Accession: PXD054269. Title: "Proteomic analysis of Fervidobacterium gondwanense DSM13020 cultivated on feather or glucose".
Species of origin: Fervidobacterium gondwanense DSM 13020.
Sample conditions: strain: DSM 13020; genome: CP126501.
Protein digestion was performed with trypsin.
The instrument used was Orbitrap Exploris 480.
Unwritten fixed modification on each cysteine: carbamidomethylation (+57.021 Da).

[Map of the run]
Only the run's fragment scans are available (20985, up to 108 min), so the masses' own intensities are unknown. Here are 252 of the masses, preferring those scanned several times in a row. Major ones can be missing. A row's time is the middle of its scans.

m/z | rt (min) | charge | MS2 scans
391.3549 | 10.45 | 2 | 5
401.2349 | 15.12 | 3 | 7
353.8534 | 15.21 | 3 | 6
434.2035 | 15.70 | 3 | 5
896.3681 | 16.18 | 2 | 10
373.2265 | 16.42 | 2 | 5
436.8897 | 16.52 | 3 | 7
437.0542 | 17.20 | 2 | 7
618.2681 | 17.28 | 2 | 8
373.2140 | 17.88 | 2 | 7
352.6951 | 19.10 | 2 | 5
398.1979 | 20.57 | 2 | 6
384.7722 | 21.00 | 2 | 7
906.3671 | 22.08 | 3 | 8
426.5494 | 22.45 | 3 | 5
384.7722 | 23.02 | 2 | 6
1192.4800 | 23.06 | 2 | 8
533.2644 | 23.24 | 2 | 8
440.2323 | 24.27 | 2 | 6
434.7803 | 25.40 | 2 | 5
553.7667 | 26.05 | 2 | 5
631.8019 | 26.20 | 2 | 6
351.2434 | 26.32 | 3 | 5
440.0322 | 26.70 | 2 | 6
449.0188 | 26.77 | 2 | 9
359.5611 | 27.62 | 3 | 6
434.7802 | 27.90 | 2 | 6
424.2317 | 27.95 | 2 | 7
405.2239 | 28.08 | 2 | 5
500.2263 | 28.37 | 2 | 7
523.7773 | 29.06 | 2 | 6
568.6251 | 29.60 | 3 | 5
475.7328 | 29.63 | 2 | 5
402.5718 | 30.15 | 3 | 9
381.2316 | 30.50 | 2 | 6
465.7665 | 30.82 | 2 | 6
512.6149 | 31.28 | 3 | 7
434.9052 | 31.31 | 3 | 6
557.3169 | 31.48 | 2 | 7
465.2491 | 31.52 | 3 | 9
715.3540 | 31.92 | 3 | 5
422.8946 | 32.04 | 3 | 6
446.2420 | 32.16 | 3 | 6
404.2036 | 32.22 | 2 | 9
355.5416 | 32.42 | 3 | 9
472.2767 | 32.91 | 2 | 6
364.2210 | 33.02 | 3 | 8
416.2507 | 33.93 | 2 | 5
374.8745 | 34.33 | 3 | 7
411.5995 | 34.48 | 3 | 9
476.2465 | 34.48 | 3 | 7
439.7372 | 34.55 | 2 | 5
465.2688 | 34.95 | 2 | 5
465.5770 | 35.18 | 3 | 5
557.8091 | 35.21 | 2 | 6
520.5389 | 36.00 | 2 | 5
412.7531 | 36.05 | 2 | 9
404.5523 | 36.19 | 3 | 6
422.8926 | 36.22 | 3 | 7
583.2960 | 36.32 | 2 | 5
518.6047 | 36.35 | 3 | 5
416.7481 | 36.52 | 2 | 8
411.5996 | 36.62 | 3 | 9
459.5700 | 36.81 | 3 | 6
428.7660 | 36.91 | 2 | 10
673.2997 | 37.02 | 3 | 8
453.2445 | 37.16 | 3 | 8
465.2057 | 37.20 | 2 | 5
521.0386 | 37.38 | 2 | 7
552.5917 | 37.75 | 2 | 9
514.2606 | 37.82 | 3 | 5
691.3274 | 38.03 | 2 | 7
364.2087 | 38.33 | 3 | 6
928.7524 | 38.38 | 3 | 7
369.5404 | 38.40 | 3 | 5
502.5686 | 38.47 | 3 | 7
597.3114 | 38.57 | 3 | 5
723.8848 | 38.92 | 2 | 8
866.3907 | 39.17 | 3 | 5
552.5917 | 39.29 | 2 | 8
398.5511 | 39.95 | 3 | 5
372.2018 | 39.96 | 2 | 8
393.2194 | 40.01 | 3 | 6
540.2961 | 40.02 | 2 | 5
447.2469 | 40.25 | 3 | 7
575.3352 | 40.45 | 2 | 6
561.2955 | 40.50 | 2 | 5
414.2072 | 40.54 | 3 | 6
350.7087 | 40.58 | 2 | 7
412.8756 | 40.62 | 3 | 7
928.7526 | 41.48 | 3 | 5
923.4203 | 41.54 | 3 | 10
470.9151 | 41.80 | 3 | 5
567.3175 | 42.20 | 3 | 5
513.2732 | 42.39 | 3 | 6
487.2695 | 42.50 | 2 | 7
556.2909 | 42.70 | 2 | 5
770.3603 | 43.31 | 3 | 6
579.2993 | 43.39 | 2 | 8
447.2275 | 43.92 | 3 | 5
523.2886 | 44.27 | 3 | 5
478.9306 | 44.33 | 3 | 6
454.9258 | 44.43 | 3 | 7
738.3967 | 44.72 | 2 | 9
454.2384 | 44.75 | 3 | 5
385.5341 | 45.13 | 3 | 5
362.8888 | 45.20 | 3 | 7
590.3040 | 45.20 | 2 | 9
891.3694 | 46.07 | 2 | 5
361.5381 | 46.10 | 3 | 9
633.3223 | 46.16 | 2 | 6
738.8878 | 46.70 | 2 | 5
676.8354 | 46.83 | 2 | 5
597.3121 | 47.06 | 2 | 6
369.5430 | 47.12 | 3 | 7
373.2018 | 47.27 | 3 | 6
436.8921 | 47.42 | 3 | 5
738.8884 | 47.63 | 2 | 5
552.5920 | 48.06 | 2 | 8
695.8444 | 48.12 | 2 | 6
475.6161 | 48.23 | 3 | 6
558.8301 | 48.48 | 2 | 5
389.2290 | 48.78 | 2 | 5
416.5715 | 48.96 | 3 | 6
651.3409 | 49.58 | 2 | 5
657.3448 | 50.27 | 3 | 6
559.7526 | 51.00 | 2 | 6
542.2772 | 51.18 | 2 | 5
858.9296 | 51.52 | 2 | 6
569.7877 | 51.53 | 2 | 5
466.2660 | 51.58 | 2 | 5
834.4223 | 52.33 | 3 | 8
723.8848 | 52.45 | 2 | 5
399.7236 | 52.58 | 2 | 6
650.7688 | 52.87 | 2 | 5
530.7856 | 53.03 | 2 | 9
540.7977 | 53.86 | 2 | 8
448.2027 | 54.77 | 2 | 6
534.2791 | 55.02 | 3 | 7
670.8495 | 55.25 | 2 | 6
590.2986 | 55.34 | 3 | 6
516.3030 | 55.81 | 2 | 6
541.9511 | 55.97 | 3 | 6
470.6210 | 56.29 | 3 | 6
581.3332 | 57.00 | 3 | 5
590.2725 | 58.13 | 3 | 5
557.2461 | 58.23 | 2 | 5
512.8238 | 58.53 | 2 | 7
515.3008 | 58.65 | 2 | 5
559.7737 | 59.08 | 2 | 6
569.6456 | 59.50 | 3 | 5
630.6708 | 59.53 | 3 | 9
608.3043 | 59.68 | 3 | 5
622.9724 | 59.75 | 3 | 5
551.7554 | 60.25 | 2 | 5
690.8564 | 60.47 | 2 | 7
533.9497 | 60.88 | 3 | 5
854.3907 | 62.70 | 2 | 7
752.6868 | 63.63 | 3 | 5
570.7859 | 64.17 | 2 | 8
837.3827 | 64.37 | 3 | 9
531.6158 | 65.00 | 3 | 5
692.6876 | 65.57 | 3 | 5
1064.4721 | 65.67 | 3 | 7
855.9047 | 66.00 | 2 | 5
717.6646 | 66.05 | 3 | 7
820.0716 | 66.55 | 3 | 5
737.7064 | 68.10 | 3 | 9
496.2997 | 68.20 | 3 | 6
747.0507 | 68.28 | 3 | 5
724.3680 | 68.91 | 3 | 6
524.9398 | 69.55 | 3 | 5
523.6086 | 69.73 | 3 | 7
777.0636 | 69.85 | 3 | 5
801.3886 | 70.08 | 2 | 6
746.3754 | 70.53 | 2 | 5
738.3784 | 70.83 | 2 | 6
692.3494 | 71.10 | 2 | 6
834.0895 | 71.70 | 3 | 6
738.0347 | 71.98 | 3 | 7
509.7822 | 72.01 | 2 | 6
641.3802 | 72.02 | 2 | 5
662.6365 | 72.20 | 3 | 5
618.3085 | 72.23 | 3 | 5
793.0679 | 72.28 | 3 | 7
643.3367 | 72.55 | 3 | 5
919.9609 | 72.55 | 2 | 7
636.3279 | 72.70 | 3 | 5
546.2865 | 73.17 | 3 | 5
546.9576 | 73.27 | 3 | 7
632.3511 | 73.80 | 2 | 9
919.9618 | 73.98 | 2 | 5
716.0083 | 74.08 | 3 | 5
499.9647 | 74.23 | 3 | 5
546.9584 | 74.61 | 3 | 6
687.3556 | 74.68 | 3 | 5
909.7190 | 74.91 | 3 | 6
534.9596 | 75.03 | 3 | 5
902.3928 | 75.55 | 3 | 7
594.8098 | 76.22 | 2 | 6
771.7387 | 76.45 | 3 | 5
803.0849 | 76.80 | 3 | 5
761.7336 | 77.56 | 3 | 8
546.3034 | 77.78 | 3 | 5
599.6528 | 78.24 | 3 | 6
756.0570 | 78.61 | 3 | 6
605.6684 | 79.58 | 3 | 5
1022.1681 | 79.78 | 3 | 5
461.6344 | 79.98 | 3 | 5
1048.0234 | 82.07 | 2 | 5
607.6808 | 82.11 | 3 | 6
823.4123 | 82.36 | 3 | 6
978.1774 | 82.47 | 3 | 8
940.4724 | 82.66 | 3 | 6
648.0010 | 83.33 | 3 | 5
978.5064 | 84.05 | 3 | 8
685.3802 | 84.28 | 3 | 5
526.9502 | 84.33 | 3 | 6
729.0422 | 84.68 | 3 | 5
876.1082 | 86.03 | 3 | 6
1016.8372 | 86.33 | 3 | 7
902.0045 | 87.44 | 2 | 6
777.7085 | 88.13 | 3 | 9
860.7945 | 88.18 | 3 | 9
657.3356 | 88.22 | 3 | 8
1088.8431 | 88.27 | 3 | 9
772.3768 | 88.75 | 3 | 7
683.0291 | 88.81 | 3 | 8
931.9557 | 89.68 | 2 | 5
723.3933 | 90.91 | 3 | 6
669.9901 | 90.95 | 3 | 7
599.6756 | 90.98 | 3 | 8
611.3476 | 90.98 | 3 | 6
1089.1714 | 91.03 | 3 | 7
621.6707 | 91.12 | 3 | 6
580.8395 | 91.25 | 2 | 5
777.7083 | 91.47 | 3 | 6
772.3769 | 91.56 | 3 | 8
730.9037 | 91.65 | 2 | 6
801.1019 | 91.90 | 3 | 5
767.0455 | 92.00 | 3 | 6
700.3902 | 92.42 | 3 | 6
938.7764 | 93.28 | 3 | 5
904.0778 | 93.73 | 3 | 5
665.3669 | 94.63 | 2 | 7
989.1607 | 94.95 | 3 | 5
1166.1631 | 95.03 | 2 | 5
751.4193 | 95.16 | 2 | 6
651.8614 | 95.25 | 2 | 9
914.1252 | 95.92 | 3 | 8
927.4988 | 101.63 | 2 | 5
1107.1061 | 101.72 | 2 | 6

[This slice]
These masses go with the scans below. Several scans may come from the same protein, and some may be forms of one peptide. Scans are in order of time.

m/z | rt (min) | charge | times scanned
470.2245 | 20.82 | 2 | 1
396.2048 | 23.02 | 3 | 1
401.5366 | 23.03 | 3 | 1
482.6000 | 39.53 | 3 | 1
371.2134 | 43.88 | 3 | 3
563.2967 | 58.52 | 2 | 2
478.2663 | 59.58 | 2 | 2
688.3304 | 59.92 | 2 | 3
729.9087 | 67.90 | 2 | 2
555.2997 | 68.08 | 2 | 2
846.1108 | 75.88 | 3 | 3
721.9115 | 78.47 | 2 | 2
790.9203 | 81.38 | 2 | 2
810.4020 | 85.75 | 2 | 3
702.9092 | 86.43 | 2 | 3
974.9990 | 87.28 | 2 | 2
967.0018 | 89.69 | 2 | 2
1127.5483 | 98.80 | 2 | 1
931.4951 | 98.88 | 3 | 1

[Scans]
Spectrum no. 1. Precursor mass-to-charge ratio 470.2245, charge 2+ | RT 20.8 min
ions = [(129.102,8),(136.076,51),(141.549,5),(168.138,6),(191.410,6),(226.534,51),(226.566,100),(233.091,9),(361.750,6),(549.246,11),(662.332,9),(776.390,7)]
Candidates, best first:
1. YNIDGTEK (highly likely)
From: Enolase (eno, A0A1M7RZQ5)
Assigned peaks: [(549.246, "y5"), (662.332, "y6"), (776.390, "y7"), (129.102, "y1-H2O"), (136.076, "immonium Y")]

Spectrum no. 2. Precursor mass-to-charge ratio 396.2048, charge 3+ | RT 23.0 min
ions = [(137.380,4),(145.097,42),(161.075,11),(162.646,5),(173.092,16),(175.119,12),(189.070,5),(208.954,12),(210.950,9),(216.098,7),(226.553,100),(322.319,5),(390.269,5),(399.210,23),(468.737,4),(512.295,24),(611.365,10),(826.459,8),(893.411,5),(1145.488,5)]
Candidates, best first:
1. TAGMTNVISHR (almost certain)
From: Enolase (eno, A0A1M7RZQ5)
Assigned peaks: [(175.119, "y1"), (399.210, "y3"), (512.295, "y4"), (611.365, "y5"), (826.459, "y7"), (173.092, "b2"), (145.097, "a2"), (161.075, "internal GM-CO"), (189.070, "internal GM"), (216.098, "internal TN")]

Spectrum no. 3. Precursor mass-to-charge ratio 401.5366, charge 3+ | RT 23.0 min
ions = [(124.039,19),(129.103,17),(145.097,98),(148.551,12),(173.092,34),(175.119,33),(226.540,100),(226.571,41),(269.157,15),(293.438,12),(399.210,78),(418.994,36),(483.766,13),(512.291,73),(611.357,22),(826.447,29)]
Relative to scan 2, this peptide measures about 16.00 Da heavier. Shared peaks include scan 2's b2, y1, y3, y4, y5 and y7.
Candidates, best first:
1. TAGM(+15.99)TNVISHR (almost certain)
From: Enolase (eno, A0A1M7RZQ5)
Assigned peaks: [(175.119, "y1"), (399.210, "y3"), (512.291, "y4"), (611.357, "y5"), (826.447, "y7"), (173.092, "b2"), (145.097, "a2")]

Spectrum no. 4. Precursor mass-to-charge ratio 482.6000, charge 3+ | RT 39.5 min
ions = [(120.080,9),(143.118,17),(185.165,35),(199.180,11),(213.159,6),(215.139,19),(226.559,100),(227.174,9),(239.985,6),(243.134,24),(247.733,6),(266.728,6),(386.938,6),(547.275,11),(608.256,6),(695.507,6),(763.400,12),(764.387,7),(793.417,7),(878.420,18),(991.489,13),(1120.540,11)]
Candidates, best first:
1. VLLELDGTENKSK (highly likely)
From: Enolase (eno, A0A1M7RZQ5)
Assigned peaks: [(763.400, "y7"), (878.420, "y8"), (991.489, "y9"), (1120.540, "y10"), (213.159, "b2"), (185.165, "a2")]

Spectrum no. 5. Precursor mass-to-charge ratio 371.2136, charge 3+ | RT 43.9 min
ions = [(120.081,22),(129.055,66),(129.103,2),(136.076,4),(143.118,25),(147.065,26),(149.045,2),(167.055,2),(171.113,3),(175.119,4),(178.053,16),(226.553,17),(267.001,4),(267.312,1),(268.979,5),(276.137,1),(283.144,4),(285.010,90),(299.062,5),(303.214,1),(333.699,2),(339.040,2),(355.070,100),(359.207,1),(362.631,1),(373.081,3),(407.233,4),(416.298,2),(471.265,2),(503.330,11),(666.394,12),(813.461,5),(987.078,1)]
Candidates, best first:
1. GLGAFYSIKR (almost certain)
From: Enolase (eno, A0A1M7RZQ5)
Assigned peaks: [(175.119, "y1"), (303.214, "y2"), (416.298, "y3"), (503.330, "y4"), (666.394, "y5"), (333.699, "y5^2"), (813.461, "y6"), (407.233, "y6^2"), (471.265, "y8^2"), (171.113, "b2"), (143.118, "a2"), (120.081, "immonium F"), (136.076, "immonium Y")]

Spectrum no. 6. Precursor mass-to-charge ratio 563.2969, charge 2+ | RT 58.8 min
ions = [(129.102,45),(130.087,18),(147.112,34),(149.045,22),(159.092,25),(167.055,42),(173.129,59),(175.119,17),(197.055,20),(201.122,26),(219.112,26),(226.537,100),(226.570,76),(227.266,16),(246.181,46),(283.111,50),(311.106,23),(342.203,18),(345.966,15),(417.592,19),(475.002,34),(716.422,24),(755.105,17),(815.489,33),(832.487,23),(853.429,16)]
Candidates, best first:
1. M(+15.99)YVEIIDVK (almost certain)
From: Enolase (eno, A0A1M7RZQ5)
Assigned peaks: [(147.112, "y1"), (246.181, "y2"), (716.422, "y6"), (815.489, "y7"), (311.106, "b2"), (129.102, "y1-H2O"), (130.087, "y1-NH3"), (283.111, "a2"), (342.203, "internal VEI")]

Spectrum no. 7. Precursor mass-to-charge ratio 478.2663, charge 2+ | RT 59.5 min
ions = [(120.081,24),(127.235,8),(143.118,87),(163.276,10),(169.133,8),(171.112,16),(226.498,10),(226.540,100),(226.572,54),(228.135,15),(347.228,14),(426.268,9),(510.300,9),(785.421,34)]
Compared with scan 5, the neutral mass is about 156.10 Da lighter. Recurring here: that scan's b2. Moved by the same mass: that scan's y4 to 347.228 (y3 here), y5 to 510.300 (y4 here).
Candidates, best first:
1. GLGAFYSIK (almost certain)
From: Enolase (eno, A0A1M7RZQ5)
Assigned peaks: [(347.228, "y3"), (510.300, "y4"), (785.421, "y7"), (171.112, "b2"), (228.135, "b3"), (143.118, "a2"), (120.081, "immonium F")]

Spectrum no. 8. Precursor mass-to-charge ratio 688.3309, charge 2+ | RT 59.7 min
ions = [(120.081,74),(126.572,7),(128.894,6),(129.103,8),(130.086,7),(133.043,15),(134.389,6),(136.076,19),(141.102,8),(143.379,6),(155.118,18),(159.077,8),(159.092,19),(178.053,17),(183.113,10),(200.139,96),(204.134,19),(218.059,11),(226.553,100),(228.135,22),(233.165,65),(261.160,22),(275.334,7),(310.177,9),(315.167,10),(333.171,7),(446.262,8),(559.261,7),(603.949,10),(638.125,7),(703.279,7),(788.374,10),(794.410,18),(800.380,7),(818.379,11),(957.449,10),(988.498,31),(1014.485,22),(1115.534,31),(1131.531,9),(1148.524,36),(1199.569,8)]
Candidates, best first:
1. NICGLENELEGK (almost certain)
From: Phosphoglucomutase (SAMN02745226_01092, A0A1M7SMK2)
Assigned peaks: [(204.134, "y2"), (333.171, "y3"), (446.262, "y4"), (818.379, "y7"), (988.498, "y9"), (1148.524, "y10"), (228.135, "b2"), (129.103, "y1-H2O"), (130.086, "y1-NH3"), (315.167, "y3-H2O"), (800.380, "y7-H2O"), (200.139, "a2"), (133.043, "immonium C(cam)")]

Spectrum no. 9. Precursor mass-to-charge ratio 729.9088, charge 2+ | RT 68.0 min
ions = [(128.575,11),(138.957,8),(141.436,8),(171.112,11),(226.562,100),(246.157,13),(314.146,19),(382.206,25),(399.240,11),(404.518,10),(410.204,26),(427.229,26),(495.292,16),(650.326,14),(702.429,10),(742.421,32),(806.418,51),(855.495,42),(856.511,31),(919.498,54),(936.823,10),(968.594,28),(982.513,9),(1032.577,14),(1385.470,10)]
Candidates, best first:
1. LGANAILGVSM(+15.99)AVAR (highly likely)
From: Enolase (eno, A0A1M7RZQ5)
Assigned peaks: [(246.157, "y2"), (650.326, "y6"), (806.418, "y8"), (919.498, "y9"), (1032.577, "y10"), (171.112, "b2"), (427.229, "b5"), (742.421, "y8-CH4SO"), (410.204, "b5-NH3"), (314.146, "internal GANA")]

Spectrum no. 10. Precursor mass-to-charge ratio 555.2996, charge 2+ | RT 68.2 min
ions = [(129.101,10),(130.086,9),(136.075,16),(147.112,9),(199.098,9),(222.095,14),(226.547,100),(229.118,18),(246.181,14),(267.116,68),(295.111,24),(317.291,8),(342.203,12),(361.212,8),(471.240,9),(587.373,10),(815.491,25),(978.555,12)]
Against scan 6, the neutral mass is about 15.99 Da lighter. Shared peaks include scan 6's y1, y2 and y7. Shifted by that mass: that scan's b2 to 295.111.
Candidates, best first:
1. MYVEIIDVK (almost certain)
From: Enolase (eno, A0A1M7RZQ5)
Assigned peaks: [(147.112, "y1"), (246.181, "y2"), (361.212, "y3"), (587.373, "y5"), (815.491, "y7"), (978.555, "y8"), (295.111, "b2"), (129.101, "y1-H2O"), (130.086, "y1-NH3"), (267.116, "a2"), (229.118, "internal VE"), (342.203, "internal VEI"), (136.075, "immonium Y")]

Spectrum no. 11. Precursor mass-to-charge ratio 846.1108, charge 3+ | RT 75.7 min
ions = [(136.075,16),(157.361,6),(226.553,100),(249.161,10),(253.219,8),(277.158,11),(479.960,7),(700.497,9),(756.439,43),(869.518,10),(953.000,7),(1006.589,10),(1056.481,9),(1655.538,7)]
Candidates, best first:
1. IYNQNGIEIGEVEAHIPASNVLR (about even)
From: Phosphoglucomutase (SAMN02745226_01092, A0A1M7SMK2), if the peptide is right
Assigned peaks: [(756.439, "y7"), (869.518, "y8"), (1006.589, "y9"), (277.158, "b2"), (249.161, "a2"), (136.075, "immonium Y")]

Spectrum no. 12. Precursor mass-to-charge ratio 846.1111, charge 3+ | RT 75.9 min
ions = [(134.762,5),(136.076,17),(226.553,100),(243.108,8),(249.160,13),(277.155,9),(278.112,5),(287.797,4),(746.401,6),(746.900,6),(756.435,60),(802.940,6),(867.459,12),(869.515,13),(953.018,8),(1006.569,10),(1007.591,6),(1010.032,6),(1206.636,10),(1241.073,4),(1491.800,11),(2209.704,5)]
Candidates, best first:
1. IYNQNGIEIGEVEAHIPASNVLR (highly likely)
From: Phosphoglucomutase (SAMN02745226_01092, A0A1M7SMK2)
Assigned peaks: [(756.435, "y7"), (869.515, "y8"), (1006.569, "y9"), (1206.636, "y11"), (1491.800, "y14"), (746.401, "y14^2"), (802.940, "y15^2"), (867.459, "y16^2"), (277.155, "b2"), (249.160, "a2"), (243.108, "internal NQ"), (278.112, "internal YN"), (136.076, "immonium Y"), (746.900, "y14^2 M+1")]

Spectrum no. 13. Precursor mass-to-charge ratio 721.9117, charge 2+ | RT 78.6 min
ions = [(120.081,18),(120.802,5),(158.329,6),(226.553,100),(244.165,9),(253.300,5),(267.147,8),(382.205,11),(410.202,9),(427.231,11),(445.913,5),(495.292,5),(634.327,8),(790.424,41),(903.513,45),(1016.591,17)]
Relative to scan 9, this peptide measures about 15.99 Da lighter. The peaks in common include scan 9's b5. Shifted by that mass: that scan's y6 to 634.327, y8 to 790.424, y9 to 903.513, y10 to 1016.591.
Candidates, best first:
1. LGANAILGVSMAVAR (highly likely)
From: Enolase (eno, A0A1M7RZQ5)
Assigned peaks: [(634.327, "y6"), (790.424, "y8"), (903.513, "y9"), (1016.591, "y10"), (427.231, "b5"), (410.202, "b5-NH3")]

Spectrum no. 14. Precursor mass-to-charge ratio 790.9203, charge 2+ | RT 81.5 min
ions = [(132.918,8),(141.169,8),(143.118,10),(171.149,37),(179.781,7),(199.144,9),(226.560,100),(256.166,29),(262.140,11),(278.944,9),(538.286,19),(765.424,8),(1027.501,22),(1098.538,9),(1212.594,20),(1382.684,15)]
Candidates, best first:
1. VVGLNAFDQVYLDK (almost certain)
From: Enolase (eno, A0A1M7RZQ5)
Assigned peaks: [(262.140, "y2"), (538.286, "y4"), (765.424, "y6"), (1027.501, "y8"), (1098.538, "y9"), (1212.594, "y10"), (1382.684, "y12"), (199.144, "b2"), (256.166, "b3"), (171.149, "a2")]

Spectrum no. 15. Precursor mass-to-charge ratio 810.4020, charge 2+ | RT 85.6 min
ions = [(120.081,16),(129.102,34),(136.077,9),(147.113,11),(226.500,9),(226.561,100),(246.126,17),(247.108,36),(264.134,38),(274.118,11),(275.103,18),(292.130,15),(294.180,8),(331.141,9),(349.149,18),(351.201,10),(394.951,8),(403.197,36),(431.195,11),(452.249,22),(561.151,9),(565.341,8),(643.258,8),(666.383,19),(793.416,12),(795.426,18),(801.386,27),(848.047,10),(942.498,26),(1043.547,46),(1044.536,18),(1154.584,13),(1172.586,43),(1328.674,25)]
Candidates, best first:
1. QYGVETFETLTGFK (almost certain)
From: Phosphoglucomutase (SAMN02745226_01092, A0A1M7SMK2)
Assigned peaks: [(147.113, "y1"), (294.180, "y2"), (351.201, "y3"), (452.249, "y4"), (565.341, "y5"), (666.383, "y6"), (795.426, "y7"), (942.498, "y8"), (1043.547, "y9"), (1172.586, "y10"), (1328.674, "y12"), (292.130, "b2"), (349.149, "b3"), (129.102, "y1-H2O"), (1154.584, "y10-H2O"), (274.118, "b2-H2O"), (275.103, "b2-NH3"), (331.141, "b3-H2O"), (431.195, "b4-NH3"), (264.134, "a2"), (801.386, "prec-H2O^2"), (120.081, "immonium F"), (136.077, "immonium Y")]

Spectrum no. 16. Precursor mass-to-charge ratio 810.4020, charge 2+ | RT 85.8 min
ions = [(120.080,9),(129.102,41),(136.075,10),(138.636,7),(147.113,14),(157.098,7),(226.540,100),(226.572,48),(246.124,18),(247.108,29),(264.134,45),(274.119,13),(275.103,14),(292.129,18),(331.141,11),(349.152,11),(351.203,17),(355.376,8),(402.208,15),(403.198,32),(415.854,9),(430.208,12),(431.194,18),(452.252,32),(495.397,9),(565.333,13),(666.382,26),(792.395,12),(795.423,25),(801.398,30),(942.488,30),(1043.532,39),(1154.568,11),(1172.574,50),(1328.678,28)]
Same precursor as scan 15 and at about the same time. Recurring here: scan 15's y4, y5, y6, y7, y8, y9, y10 and y12.
Candidates, best first:
1. QYGVETFETLTGFK (almost certain)
From: Phosphoglucomutase (SAMN02745226_01092, A0A1M7SMK2)
Assigned peaks: [(147.113, "y1"), (351.203, "y3"), (452.252, "y4"), (565.333, "y5"), (666.382, "y6"), (795.423, "y7"), (942.488, "y8"), (1043.532, "y9"), (1172.574, "y10"), (1328.678, "y12"), (292.129, "b2"), (349.152, "b3"), (129.102, "y1-H2O"), (1154.568, "y10-H2O"), (274.119, "b2-H2O"), (275.103, "b2-NH3"), (331.141, "b3-H2O"), (430.208, "b4-H2O"), (431.194, "b4-NH3"), (264.134, "a2"), (801.398, "prec-H2O^2"), (157.098, "internal GV"), (120.080, "immonium F"), (136.075, "immonium Y")]

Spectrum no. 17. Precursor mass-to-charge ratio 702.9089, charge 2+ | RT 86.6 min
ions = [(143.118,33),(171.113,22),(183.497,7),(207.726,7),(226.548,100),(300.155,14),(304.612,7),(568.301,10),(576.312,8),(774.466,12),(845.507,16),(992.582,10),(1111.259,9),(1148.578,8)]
Candidates, best first:
1. GIELFASNSILIK (highly likely)
From: Enolase (eno, A0A1M7RZQ5)
Assigned peaks: [(774.466, "y7"), (845.507, "y8"), (992.582, "y9"), (171.113, "b2"), (300.155, "b3"), (143.118, "a2")]

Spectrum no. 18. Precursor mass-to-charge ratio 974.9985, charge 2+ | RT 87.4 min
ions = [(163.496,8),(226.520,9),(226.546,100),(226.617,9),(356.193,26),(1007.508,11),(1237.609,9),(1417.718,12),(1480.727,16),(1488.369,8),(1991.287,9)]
Candidates, best first:
1. LNQIGSVTETLDAIEM(+15.99)AK (about even)
From: Enolase (eno, A0A1M7RZQ5), if the peptide is right
Assigned peaks: [(1007.508, "y9"), (1237.609, "y11"), (1480.727, "y14"), (356.193, "b3")]

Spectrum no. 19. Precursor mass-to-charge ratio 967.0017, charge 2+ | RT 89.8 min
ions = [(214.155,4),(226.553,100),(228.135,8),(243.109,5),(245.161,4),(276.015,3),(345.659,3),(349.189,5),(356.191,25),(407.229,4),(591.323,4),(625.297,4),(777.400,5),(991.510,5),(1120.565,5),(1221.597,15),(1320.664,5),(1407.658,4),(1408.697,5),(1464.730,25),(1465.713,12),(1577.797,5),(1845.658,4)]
Candidates, best first:
1. LNQIGSVTETLDAIEMAK (almost certain)
From: Enolase (eno, A0A1M7RZQ5)
Assigned peaks: [(349.189, "y3"), (591.323, "y5"), (991.510, "y9"), (1120.565, "y10"), (1221.597, "y11"), (1320.664, "y12"), (1464.730, "y14"), (1577.797, "y15"), (228.135, "b2"), (356.191, "b3")]

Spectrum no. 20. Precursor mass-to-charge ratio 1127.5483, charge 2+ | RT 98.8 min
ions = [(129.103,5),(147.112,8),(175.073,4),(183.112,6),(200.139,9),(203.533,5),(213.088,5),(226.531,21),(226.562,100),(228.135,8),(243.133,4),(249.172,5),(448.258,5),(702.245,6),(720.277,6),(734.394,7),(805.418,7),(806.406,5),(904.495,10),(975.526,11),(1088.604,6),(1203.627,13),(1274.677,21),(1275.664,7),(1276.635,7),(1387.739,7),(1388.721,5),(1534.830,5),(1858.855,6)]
Candidates, best first:
1. SGETEDTFIADLAVATNAGMIK (almost certain)
From: Enolase (eno, A0A1M7RZQ5)
Assigned peaks: [(147.112, "y1"), (448.258, "y4"), (734.394, "y7"), (805.418, "y8"), (904.495, "y9"), (975.526, "y10"), (1088.604, "y11"), (1203.627, "y12"), (1274.677, "y13"), (1387.739, "y14"), (1534.830, "y15"), (720.277, "b7"), (129.103, "y1-H2O"), (702.245, "b7-H2O")]

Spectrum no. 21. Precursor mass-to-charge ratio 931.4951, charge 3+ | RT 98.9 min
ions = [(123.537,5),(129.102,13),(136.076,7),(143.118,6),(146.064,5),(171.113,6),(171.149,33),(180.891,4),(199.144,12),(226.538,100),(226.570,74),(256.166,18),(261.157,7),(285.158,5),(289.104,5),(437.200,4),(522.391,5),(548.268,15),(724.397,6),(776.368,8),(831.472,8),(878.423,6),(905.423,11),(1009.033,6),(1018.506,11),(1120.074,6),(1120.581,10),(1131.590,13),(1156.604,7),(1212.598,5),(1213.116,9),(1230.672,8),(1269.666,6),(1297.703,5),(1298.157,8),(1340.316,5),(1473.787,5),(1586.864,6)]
Relative to scan 14, this peptide measures about 1211.64 Da heavier. Shared peaks include scan 14's b2 and b3. Shifted by that mass: scan 14's y2 to 1473.787 (y13 here).
Candidates, best first:
1. VVGLNAFDQVYLDKVLLELDGTENK (almost certain)
From: Enolase (eno, A0A1M7RZQ5)
Assigned peaks: [(261.157, "y2"), (548.268, "y5"), (776.368, "y7"), (905.423, "y8"), (1018.506, "y9"), (1131.590, "y10"), (1230.672, "y11"), (1473.787, "y13"), (1586.864, "y14"), (1120.074, "y19^2"), (1212.598, "y21^2"), (199.144, "b2"), (256.166, "b3"), (129.102, "y1-H2O"), (171.149, "a2"), (285.158, "internal GLN"), (136.076, "immonium Y"), (1120.581, "y19^2 M+1")]

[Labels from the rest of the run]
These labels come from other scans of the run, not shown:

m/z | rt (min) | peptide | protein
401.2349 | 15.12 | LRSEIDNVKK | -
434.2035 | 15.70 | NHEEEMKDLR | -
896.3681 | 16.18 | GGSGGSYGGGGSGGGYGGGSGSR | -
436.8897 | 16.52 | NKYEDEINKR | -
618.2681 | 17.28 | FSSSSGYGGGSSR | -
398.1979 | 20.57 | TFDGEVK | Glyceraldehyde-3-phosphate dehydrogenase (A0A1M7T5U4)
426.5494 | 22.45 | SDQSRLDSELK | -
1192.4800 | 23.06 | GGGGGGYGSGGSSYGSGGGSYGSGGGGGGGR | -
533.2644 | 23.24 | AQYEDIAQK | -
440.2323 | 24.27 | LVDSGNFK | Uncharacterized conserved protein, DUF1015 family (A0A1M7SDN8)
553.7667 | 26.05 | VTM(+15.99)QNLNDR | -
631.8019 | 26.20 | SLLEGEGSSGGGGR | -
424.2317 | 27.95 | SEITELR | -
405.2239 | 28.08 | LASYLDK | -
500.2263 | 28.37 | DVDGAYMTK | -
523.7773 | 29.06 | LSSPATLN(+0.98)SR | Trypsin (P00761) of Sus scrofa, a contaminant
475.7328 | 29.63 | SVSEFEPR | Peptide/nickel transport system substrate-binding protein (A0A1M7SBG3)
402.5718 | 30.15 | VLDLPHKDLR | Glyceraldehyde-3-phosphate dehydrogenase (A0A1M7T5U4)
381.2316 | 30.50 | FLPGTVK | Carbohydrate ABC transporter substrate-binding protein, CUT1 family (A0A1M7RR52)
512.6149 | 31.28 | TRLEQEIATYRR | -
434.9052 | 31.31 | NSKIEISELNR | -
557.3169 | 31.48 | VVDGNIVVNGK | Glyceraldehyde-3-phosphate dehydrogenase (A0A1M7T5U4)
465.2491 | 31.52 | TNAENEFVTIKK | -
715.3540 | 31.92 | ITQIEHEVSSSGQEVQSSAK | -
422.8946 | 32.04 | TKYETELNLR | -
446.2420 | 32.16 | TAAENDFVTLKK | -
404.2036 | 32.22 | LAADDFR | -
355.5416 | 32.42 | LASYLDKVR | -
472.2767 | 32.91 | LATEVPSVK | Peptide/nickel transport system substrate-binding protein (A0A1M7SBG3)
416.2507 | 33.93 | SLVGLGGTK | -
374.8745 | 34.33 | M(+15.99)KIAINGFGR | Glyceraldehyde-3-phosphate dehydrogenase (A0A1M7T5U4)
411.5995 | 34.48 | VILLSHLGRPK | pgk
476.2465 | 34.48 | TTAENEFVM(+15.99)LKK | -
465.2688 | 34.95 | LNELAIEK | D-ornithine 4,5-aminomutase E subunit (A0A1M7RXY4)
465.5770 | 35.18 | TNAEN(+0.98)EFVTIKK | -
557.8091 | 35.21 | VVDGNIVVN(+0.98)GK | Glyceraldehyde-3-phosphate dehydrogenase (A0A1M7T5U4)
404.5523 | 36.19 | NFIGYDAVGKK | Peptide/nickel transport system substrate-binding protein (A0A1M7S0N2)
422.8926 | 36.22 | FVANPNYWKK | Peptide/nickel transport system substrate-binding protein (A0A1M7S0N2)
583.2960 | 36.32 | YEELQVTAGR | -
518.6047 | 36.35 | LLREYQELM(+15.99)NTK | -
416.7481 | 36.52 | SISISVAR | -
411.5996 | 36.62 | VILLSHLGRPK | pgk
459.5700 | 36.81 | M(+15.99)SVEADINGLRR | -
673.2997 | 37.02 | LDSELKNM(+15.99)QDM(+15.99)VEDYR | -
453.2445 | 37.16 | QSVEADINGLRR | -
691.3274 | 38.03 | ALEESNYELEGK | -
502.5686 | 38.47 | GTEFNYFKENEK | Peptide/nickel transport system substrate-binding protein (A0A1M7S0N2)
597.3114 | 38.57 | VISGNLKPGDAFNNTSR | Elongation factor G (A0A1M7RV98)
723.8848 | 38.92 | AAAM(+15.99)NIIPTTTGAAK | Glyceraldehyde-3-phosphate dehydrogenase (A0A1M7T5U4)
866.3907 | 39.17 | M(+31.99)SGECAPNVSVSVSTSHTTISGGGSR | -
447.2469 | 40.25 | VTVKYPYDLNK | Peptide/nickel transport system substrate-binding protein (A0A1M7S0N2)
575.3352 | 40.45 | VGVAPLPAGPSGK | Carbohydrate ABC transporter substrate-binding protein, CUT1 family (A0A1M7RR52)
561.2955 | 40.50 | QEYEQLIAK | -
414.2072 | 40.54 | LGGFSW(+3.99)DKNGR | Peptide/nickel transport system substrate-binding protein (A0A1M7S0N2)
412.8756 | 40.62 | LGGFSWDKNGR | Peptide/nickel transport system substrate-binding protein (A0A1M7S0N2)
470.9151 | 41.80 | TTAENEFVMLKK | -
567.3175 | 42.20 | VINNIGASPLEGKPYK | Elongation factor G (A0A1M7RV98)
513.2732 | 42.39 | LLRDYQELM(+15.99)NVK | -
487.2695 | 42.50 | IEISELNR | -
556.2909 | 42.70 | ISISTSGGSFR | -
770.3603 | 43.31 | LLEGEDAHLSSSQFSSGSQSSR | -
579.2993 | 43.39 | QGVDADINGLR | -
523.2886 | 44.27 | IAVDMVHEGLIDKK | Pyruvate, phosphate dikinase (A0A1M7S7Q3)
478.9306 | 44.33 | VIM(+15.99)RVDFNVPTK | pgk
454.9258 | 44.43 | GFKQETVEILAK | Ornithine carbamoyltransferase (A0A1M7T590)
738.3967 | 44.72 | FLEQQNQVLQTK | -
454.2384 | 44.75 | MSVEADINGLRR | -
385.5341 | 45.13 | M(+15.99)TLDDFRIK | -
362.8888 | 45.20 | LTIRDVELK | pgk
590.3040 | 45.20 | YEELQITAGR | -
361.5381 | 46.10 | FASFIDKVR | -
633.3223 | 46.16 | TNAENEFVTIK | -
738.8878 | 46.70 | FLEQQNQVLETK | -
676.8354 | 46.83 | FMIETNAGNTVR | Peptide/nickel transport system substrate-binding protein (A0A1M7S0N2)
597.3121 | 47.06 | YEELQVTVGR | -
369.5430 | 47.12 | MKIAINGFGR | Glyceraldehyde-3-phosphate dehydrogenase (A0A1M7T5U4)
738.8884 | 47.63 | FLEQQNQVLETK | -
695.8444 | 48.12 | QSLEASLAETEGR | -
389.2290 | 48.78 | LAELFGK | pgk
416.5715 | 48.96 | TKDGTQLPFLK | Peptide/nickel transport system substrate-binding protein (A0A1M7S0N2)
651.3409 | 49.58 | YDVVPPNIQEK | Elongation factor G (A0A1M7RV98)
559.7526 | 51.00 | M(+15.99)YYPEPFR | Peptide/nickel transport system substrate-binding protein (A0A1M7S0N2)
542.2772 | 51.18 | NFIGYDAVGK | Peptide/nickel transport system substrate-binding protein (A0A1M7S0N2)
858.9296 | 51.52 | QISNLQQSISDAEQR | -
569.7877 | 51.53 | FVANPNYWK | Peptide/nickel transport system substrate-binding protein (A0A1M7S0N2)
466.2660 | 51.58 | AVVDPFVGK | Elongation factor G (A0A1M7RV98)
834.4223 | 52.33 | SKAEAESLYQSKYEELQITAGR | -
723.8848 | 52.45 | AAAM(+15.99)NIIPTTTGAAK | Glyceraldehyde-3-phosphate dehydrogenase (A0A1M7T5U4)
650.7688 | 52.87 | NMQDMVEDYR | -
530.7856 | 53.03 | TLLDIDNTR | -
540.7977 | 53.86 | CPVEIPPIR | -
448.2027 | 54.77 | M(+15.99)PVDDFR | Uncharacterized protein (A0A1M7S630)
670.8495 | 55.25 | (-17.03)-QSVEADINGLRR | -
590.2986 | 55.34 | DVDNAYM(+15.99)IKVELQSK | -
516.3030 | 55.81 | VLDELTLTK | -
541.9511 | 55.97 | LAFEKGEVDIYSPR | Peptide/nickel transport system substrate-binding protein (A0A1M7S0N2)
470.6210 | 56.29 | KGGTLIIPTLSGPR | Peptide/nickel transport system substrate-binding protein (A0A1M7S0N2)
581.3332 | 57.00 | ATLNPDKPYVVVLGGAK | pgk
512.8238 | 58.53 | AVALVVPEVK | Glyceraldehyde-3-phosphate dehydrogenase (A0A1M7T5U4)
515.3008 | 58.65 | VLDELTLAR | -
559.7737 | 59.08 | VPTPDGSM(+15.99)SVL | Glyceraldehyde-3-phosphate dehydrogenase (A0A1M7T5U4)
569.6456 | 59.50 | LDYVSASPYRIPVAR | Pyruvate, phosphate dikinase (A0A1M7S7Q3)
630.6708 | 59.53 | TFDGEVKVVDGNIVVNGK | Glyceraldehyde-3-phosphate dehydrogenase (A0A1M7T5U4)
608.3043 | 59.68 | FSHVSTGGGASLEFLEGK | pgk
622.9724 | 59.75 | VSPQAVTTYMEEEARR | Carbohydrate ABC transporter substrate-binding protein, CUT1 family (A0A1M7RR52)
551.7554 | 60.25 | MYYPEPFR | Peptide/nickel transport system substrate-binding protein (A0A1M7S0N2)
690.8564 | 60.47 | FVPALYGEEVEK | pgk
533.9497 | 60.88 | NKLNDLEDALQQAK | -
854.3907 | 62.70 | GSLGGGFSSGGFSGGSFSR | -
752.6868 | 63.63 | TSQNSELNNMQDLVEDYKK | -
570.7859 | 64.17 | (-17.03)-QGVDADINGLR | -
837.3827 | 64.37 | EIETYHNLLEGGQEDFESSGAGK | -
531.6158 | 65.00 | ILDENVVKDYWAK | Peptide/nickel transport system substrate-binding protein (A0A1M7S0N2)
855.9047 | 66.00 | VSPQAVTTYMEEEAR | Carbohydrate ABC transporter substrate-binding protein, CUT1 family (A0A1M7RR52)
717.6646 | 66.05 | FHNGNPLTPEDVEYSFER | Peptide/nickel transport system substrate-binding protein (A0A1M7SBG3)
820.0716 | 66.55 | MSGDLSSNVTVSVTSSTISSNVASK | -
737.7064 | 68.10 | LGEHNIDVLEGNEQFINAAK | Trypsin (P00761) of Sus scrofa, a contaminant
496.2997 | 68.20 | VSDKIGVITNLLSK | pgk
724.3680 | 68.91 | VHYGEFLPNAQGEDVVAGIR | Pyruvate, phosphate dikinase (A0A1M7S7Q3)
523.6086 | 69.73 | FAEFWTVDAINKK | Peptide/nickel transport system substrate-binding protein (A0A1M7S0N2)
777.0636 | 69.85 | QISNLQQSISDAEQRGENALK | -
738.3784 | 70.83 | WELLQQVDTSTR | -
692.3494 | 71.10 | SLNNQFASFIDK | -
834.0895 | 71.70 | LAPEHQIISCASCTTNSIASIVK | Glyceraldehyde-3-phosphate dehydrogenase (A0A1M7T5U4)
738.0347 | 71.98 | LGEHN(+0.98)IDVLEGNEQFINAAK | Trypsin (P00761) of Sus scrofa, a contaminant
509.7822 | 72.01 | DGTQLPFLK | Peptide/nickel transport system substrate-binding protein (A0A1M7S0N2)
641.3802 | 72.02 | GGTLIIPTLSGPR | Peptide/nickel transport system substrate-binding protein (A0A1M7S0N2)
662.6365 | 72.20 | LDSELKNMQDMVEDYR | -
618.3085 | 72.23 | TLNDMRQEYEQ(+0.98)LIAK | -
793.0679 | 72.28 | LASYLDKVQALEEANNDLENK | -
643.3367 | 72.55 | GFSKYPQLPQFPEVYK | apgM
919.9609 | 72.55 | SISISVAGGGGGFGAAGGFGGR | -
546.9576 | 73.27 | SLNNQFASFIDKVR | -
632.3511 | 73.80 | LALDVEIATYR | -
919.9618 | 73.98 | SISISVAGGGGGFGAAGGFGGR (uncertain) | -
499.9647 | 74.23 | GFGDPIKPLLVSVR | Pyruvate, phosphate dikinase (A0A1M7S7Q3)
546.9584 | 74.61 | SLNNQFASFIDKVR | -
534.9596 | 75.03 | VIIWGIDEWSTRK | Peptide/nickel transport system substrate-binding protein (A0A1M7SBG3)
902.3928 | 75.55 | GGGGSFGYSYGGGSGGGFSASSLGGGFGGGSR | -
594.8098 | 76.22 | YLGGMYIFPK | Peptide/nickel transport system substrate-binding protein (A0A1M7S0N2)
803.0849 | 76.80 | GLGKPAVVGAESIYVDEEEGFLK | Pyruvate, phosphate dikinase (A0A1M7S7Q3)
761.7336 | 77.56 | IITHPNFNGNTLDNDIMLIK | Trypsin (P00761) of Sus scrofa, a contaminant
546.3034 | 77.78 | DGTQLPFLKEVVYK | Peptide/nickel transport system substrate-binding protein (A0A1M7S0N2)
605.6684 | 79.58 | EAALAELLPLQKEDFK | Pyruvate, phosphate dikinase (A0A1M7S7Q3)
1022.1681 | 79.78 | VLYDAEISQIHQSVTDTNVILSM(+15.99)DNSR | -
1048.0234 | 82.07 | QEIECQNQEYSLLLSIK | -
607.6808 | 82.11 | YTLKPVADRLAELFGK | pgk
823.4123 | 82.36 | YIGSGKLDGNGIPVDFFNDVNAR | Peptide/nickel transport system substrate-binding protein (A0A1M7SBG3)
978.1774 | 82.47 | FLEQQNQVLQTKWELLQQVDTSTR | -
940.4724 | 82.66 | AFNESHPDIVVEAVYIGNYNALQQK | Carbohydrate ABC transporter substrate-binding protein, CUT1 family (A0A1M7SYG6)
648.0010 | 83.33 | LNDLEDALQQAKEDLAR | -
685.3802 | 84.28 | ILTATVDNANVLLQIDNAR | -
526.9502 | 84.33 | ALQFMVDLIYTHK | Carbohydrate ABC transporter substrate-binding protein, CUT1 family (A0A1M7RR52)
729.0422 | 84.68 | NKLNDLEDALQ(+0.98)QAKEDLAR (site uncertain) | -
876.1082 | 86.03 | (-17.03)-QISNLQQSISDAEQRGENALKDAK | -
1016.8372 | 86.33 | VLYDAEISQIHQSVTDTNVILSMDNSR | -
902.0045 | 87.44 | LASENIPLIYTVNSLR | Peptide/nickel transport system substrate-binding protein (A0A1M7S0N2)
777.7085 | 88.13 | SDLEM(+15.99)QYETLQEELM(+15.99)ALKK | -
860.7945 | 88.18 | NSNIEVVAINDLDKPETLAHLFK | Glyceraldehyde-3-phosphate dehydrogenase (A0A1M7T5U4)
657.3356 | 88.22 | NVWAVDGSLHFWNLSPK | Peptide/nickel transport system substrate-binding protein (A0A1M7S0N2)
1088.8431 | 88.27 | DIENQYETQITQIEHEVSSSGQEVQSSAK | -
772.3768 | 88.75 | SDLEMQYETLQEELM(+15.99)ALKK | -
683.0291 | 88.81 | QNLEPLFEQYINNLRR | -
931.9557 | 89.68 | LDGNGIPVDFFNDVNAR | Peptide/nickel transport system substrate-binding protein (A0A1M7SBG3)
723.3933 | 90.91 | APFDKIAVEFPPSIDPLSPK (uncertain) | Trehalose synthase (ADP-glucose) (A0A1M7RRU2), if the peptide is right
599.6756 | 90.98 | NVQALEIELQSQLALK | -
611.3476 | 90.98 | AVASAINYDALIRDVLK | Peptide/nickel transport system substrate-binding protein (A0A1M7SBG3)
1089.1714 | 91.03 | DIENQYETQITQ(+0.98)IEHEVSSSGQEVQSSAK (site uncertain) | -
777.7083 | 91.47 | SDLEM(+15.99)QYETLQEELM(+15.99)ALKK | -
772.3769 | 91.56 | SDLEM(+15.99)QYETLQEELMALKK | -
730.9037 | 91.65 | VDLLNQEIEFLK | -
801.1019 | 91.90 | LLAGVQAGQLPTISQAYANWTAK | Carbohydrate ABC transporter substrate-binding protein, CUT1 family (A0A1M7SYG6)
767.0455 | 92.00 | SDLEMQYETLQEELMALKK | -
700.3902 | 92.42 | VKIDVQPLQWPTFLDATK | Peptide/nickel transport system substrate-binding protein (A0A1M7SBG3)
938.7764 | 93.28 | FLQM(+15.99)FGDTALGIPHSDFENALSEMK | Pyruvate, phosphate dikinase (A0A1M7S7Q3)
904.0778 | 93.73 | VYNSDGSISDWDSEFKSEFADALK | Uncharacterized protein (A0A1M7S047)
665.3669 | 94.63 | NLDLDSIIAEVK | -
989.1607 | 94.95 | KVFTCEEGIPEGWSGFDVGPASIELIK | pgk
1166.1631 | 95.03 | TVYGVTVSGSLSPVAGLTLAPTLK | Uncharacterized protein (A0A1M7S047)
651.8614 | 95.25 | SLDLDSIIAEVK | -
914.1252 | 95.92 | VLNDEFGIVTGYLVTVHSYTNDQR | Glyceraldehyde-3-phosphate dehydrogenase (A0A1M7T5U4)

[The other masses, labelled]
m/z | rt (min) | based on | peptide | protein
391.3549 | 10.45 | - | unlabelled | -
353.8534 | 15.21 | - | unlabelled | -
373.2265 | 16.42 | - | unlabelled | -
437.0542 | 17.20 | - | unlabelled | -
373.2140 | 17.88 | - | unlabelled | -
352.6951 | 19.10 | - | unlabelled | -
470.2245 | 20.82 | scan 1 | YNIDGTEK | eno
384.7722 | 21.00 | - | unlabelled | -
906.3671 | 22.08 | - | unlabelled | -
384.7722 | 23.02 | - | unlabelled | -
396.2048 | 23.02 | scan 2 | TAGMTNVISHR | eno
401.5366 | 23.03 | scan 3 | TAGM(+15.99)TNVISHR | eno
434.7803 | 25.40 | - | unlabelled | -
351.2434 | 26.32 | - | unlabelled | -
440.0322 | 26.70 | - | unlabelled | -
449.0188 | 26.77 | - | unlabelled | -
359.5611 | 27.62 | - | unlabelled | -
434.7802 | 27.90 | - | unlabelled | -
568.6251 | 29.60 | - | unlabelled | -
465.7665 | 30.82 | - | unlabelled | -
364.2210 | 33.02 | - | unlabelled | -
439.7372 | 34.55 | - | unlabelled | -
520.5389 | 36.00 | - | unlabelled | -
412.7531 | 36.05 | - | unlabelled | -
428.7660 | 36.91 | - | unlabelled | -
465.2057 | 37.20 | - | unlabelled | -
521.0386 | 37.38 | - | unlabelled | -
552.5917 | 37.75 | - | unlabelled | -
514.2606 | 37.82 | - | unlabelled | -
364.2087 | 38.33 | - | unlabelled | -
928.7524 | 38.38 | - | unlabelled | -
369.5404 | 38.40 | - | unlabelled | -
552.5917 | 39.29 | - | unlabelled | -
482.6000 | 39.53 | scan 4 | VLLELDGTENKSK | eno
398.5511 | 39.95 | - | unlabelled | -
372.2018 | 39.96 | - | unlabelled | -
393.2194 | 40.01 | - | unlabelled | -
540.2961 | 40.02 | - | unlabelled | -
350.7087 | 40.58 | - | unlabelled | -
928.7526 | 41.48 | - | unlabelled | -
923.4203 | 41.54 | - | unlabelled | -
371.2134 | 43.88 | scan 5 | GLGAFYSIKR | eno
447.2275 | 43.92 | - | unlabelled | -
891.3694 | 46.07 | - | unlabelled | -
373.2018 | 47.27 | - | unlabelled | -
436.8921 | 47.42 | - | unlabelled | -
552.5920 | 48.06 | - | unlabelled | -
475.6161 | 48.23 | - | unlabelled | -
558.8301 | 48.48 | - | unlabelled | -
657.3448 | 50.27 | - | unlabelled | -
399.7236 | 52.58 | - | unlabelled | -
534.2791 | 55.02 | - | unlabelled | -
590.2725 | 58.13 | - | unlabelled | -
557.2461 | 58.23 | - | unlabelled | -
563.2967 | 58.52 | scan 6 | M(+15.99)YVEIIDVK | eno
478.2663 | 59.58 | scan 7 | GLGAFYSIK | eno
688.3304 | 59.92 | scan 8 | NICGLENELEGK | Phosphoglucomutase (A0A1M7SMK2)
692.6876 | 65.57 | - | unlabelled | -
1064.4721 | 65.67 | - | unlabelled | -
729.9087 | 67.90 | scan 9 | LGANAILGVSM(+15.99)AVAR | eno
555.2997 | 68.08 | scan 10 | MYVEIIDVK | eno
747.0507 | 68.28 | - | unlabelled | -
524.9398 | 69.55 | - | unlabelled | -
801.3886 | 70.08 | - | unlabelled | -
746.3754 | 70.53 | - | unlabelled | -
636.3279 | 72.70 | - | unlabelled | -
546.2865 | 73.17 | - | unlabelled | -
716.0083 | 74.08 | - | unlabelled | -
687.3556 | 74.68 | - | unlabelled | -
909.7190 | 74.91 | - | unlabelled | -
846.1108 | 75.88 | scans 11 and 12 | IYNQNGIEIGEVEAHIPASNVLR | Phosphoglucomutase (A0A1M7SMK2)
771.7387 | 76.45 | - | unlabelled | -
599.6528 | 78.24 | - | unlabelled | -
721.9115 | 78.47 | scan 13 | LGANAILGVSMAVAR | eno
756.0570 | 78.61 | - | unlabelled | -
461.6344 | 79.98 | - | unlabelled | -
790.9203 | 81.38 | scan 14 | VVGLNAFDQVYLDK | eno
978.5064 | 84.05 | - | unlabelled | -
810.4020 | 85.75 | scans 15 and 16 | QYGVETFETLTGFK | Phosphoglucomutase (A0A1M7SMK2)
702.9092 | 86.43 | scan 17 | GIELFASNSILIK | eno
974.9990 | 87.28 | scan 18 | LNQIGSVTETLDAIEM(+15.99)AK (uncertain) | eno, if the peptide is right
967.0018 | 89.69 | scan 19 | LNQIGSVTETLDAIEMAK | eno
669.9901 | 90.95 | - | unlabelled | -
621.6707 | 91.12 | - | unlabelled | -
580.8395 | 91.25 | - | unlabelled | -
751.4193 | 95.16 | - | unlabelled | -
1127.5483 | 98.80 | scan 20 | SGETEDTFIADLAVATNAGMIK | eno
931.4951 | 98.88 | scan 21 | VVGLNAFDQVYLDKVLLELDGTENK | eno
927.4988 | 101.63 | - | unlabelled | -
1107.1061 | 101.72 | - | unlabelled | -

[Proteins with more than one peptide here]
- Scans 1, 2, 3, 4, 5, 6, 7, 9, 10, 13, 14, 17, 19, 20 and 21: 12 peptides of Enolase (eno, A0A1M7RZQ5). These scans cover residues 1-9, 80-121, 257-264, 328-391 and 422-431 of its 431 residues. Scan 18 may belong here too.
- Scans 8, 12, 15 and 16: 3 peptides of Phosphoglucomutase (SAMN02745226_01092, A0A1M7SMK2). These scans cover residues 366-391 and 499-521 of its 573 residues. Scan 11 may belong here too.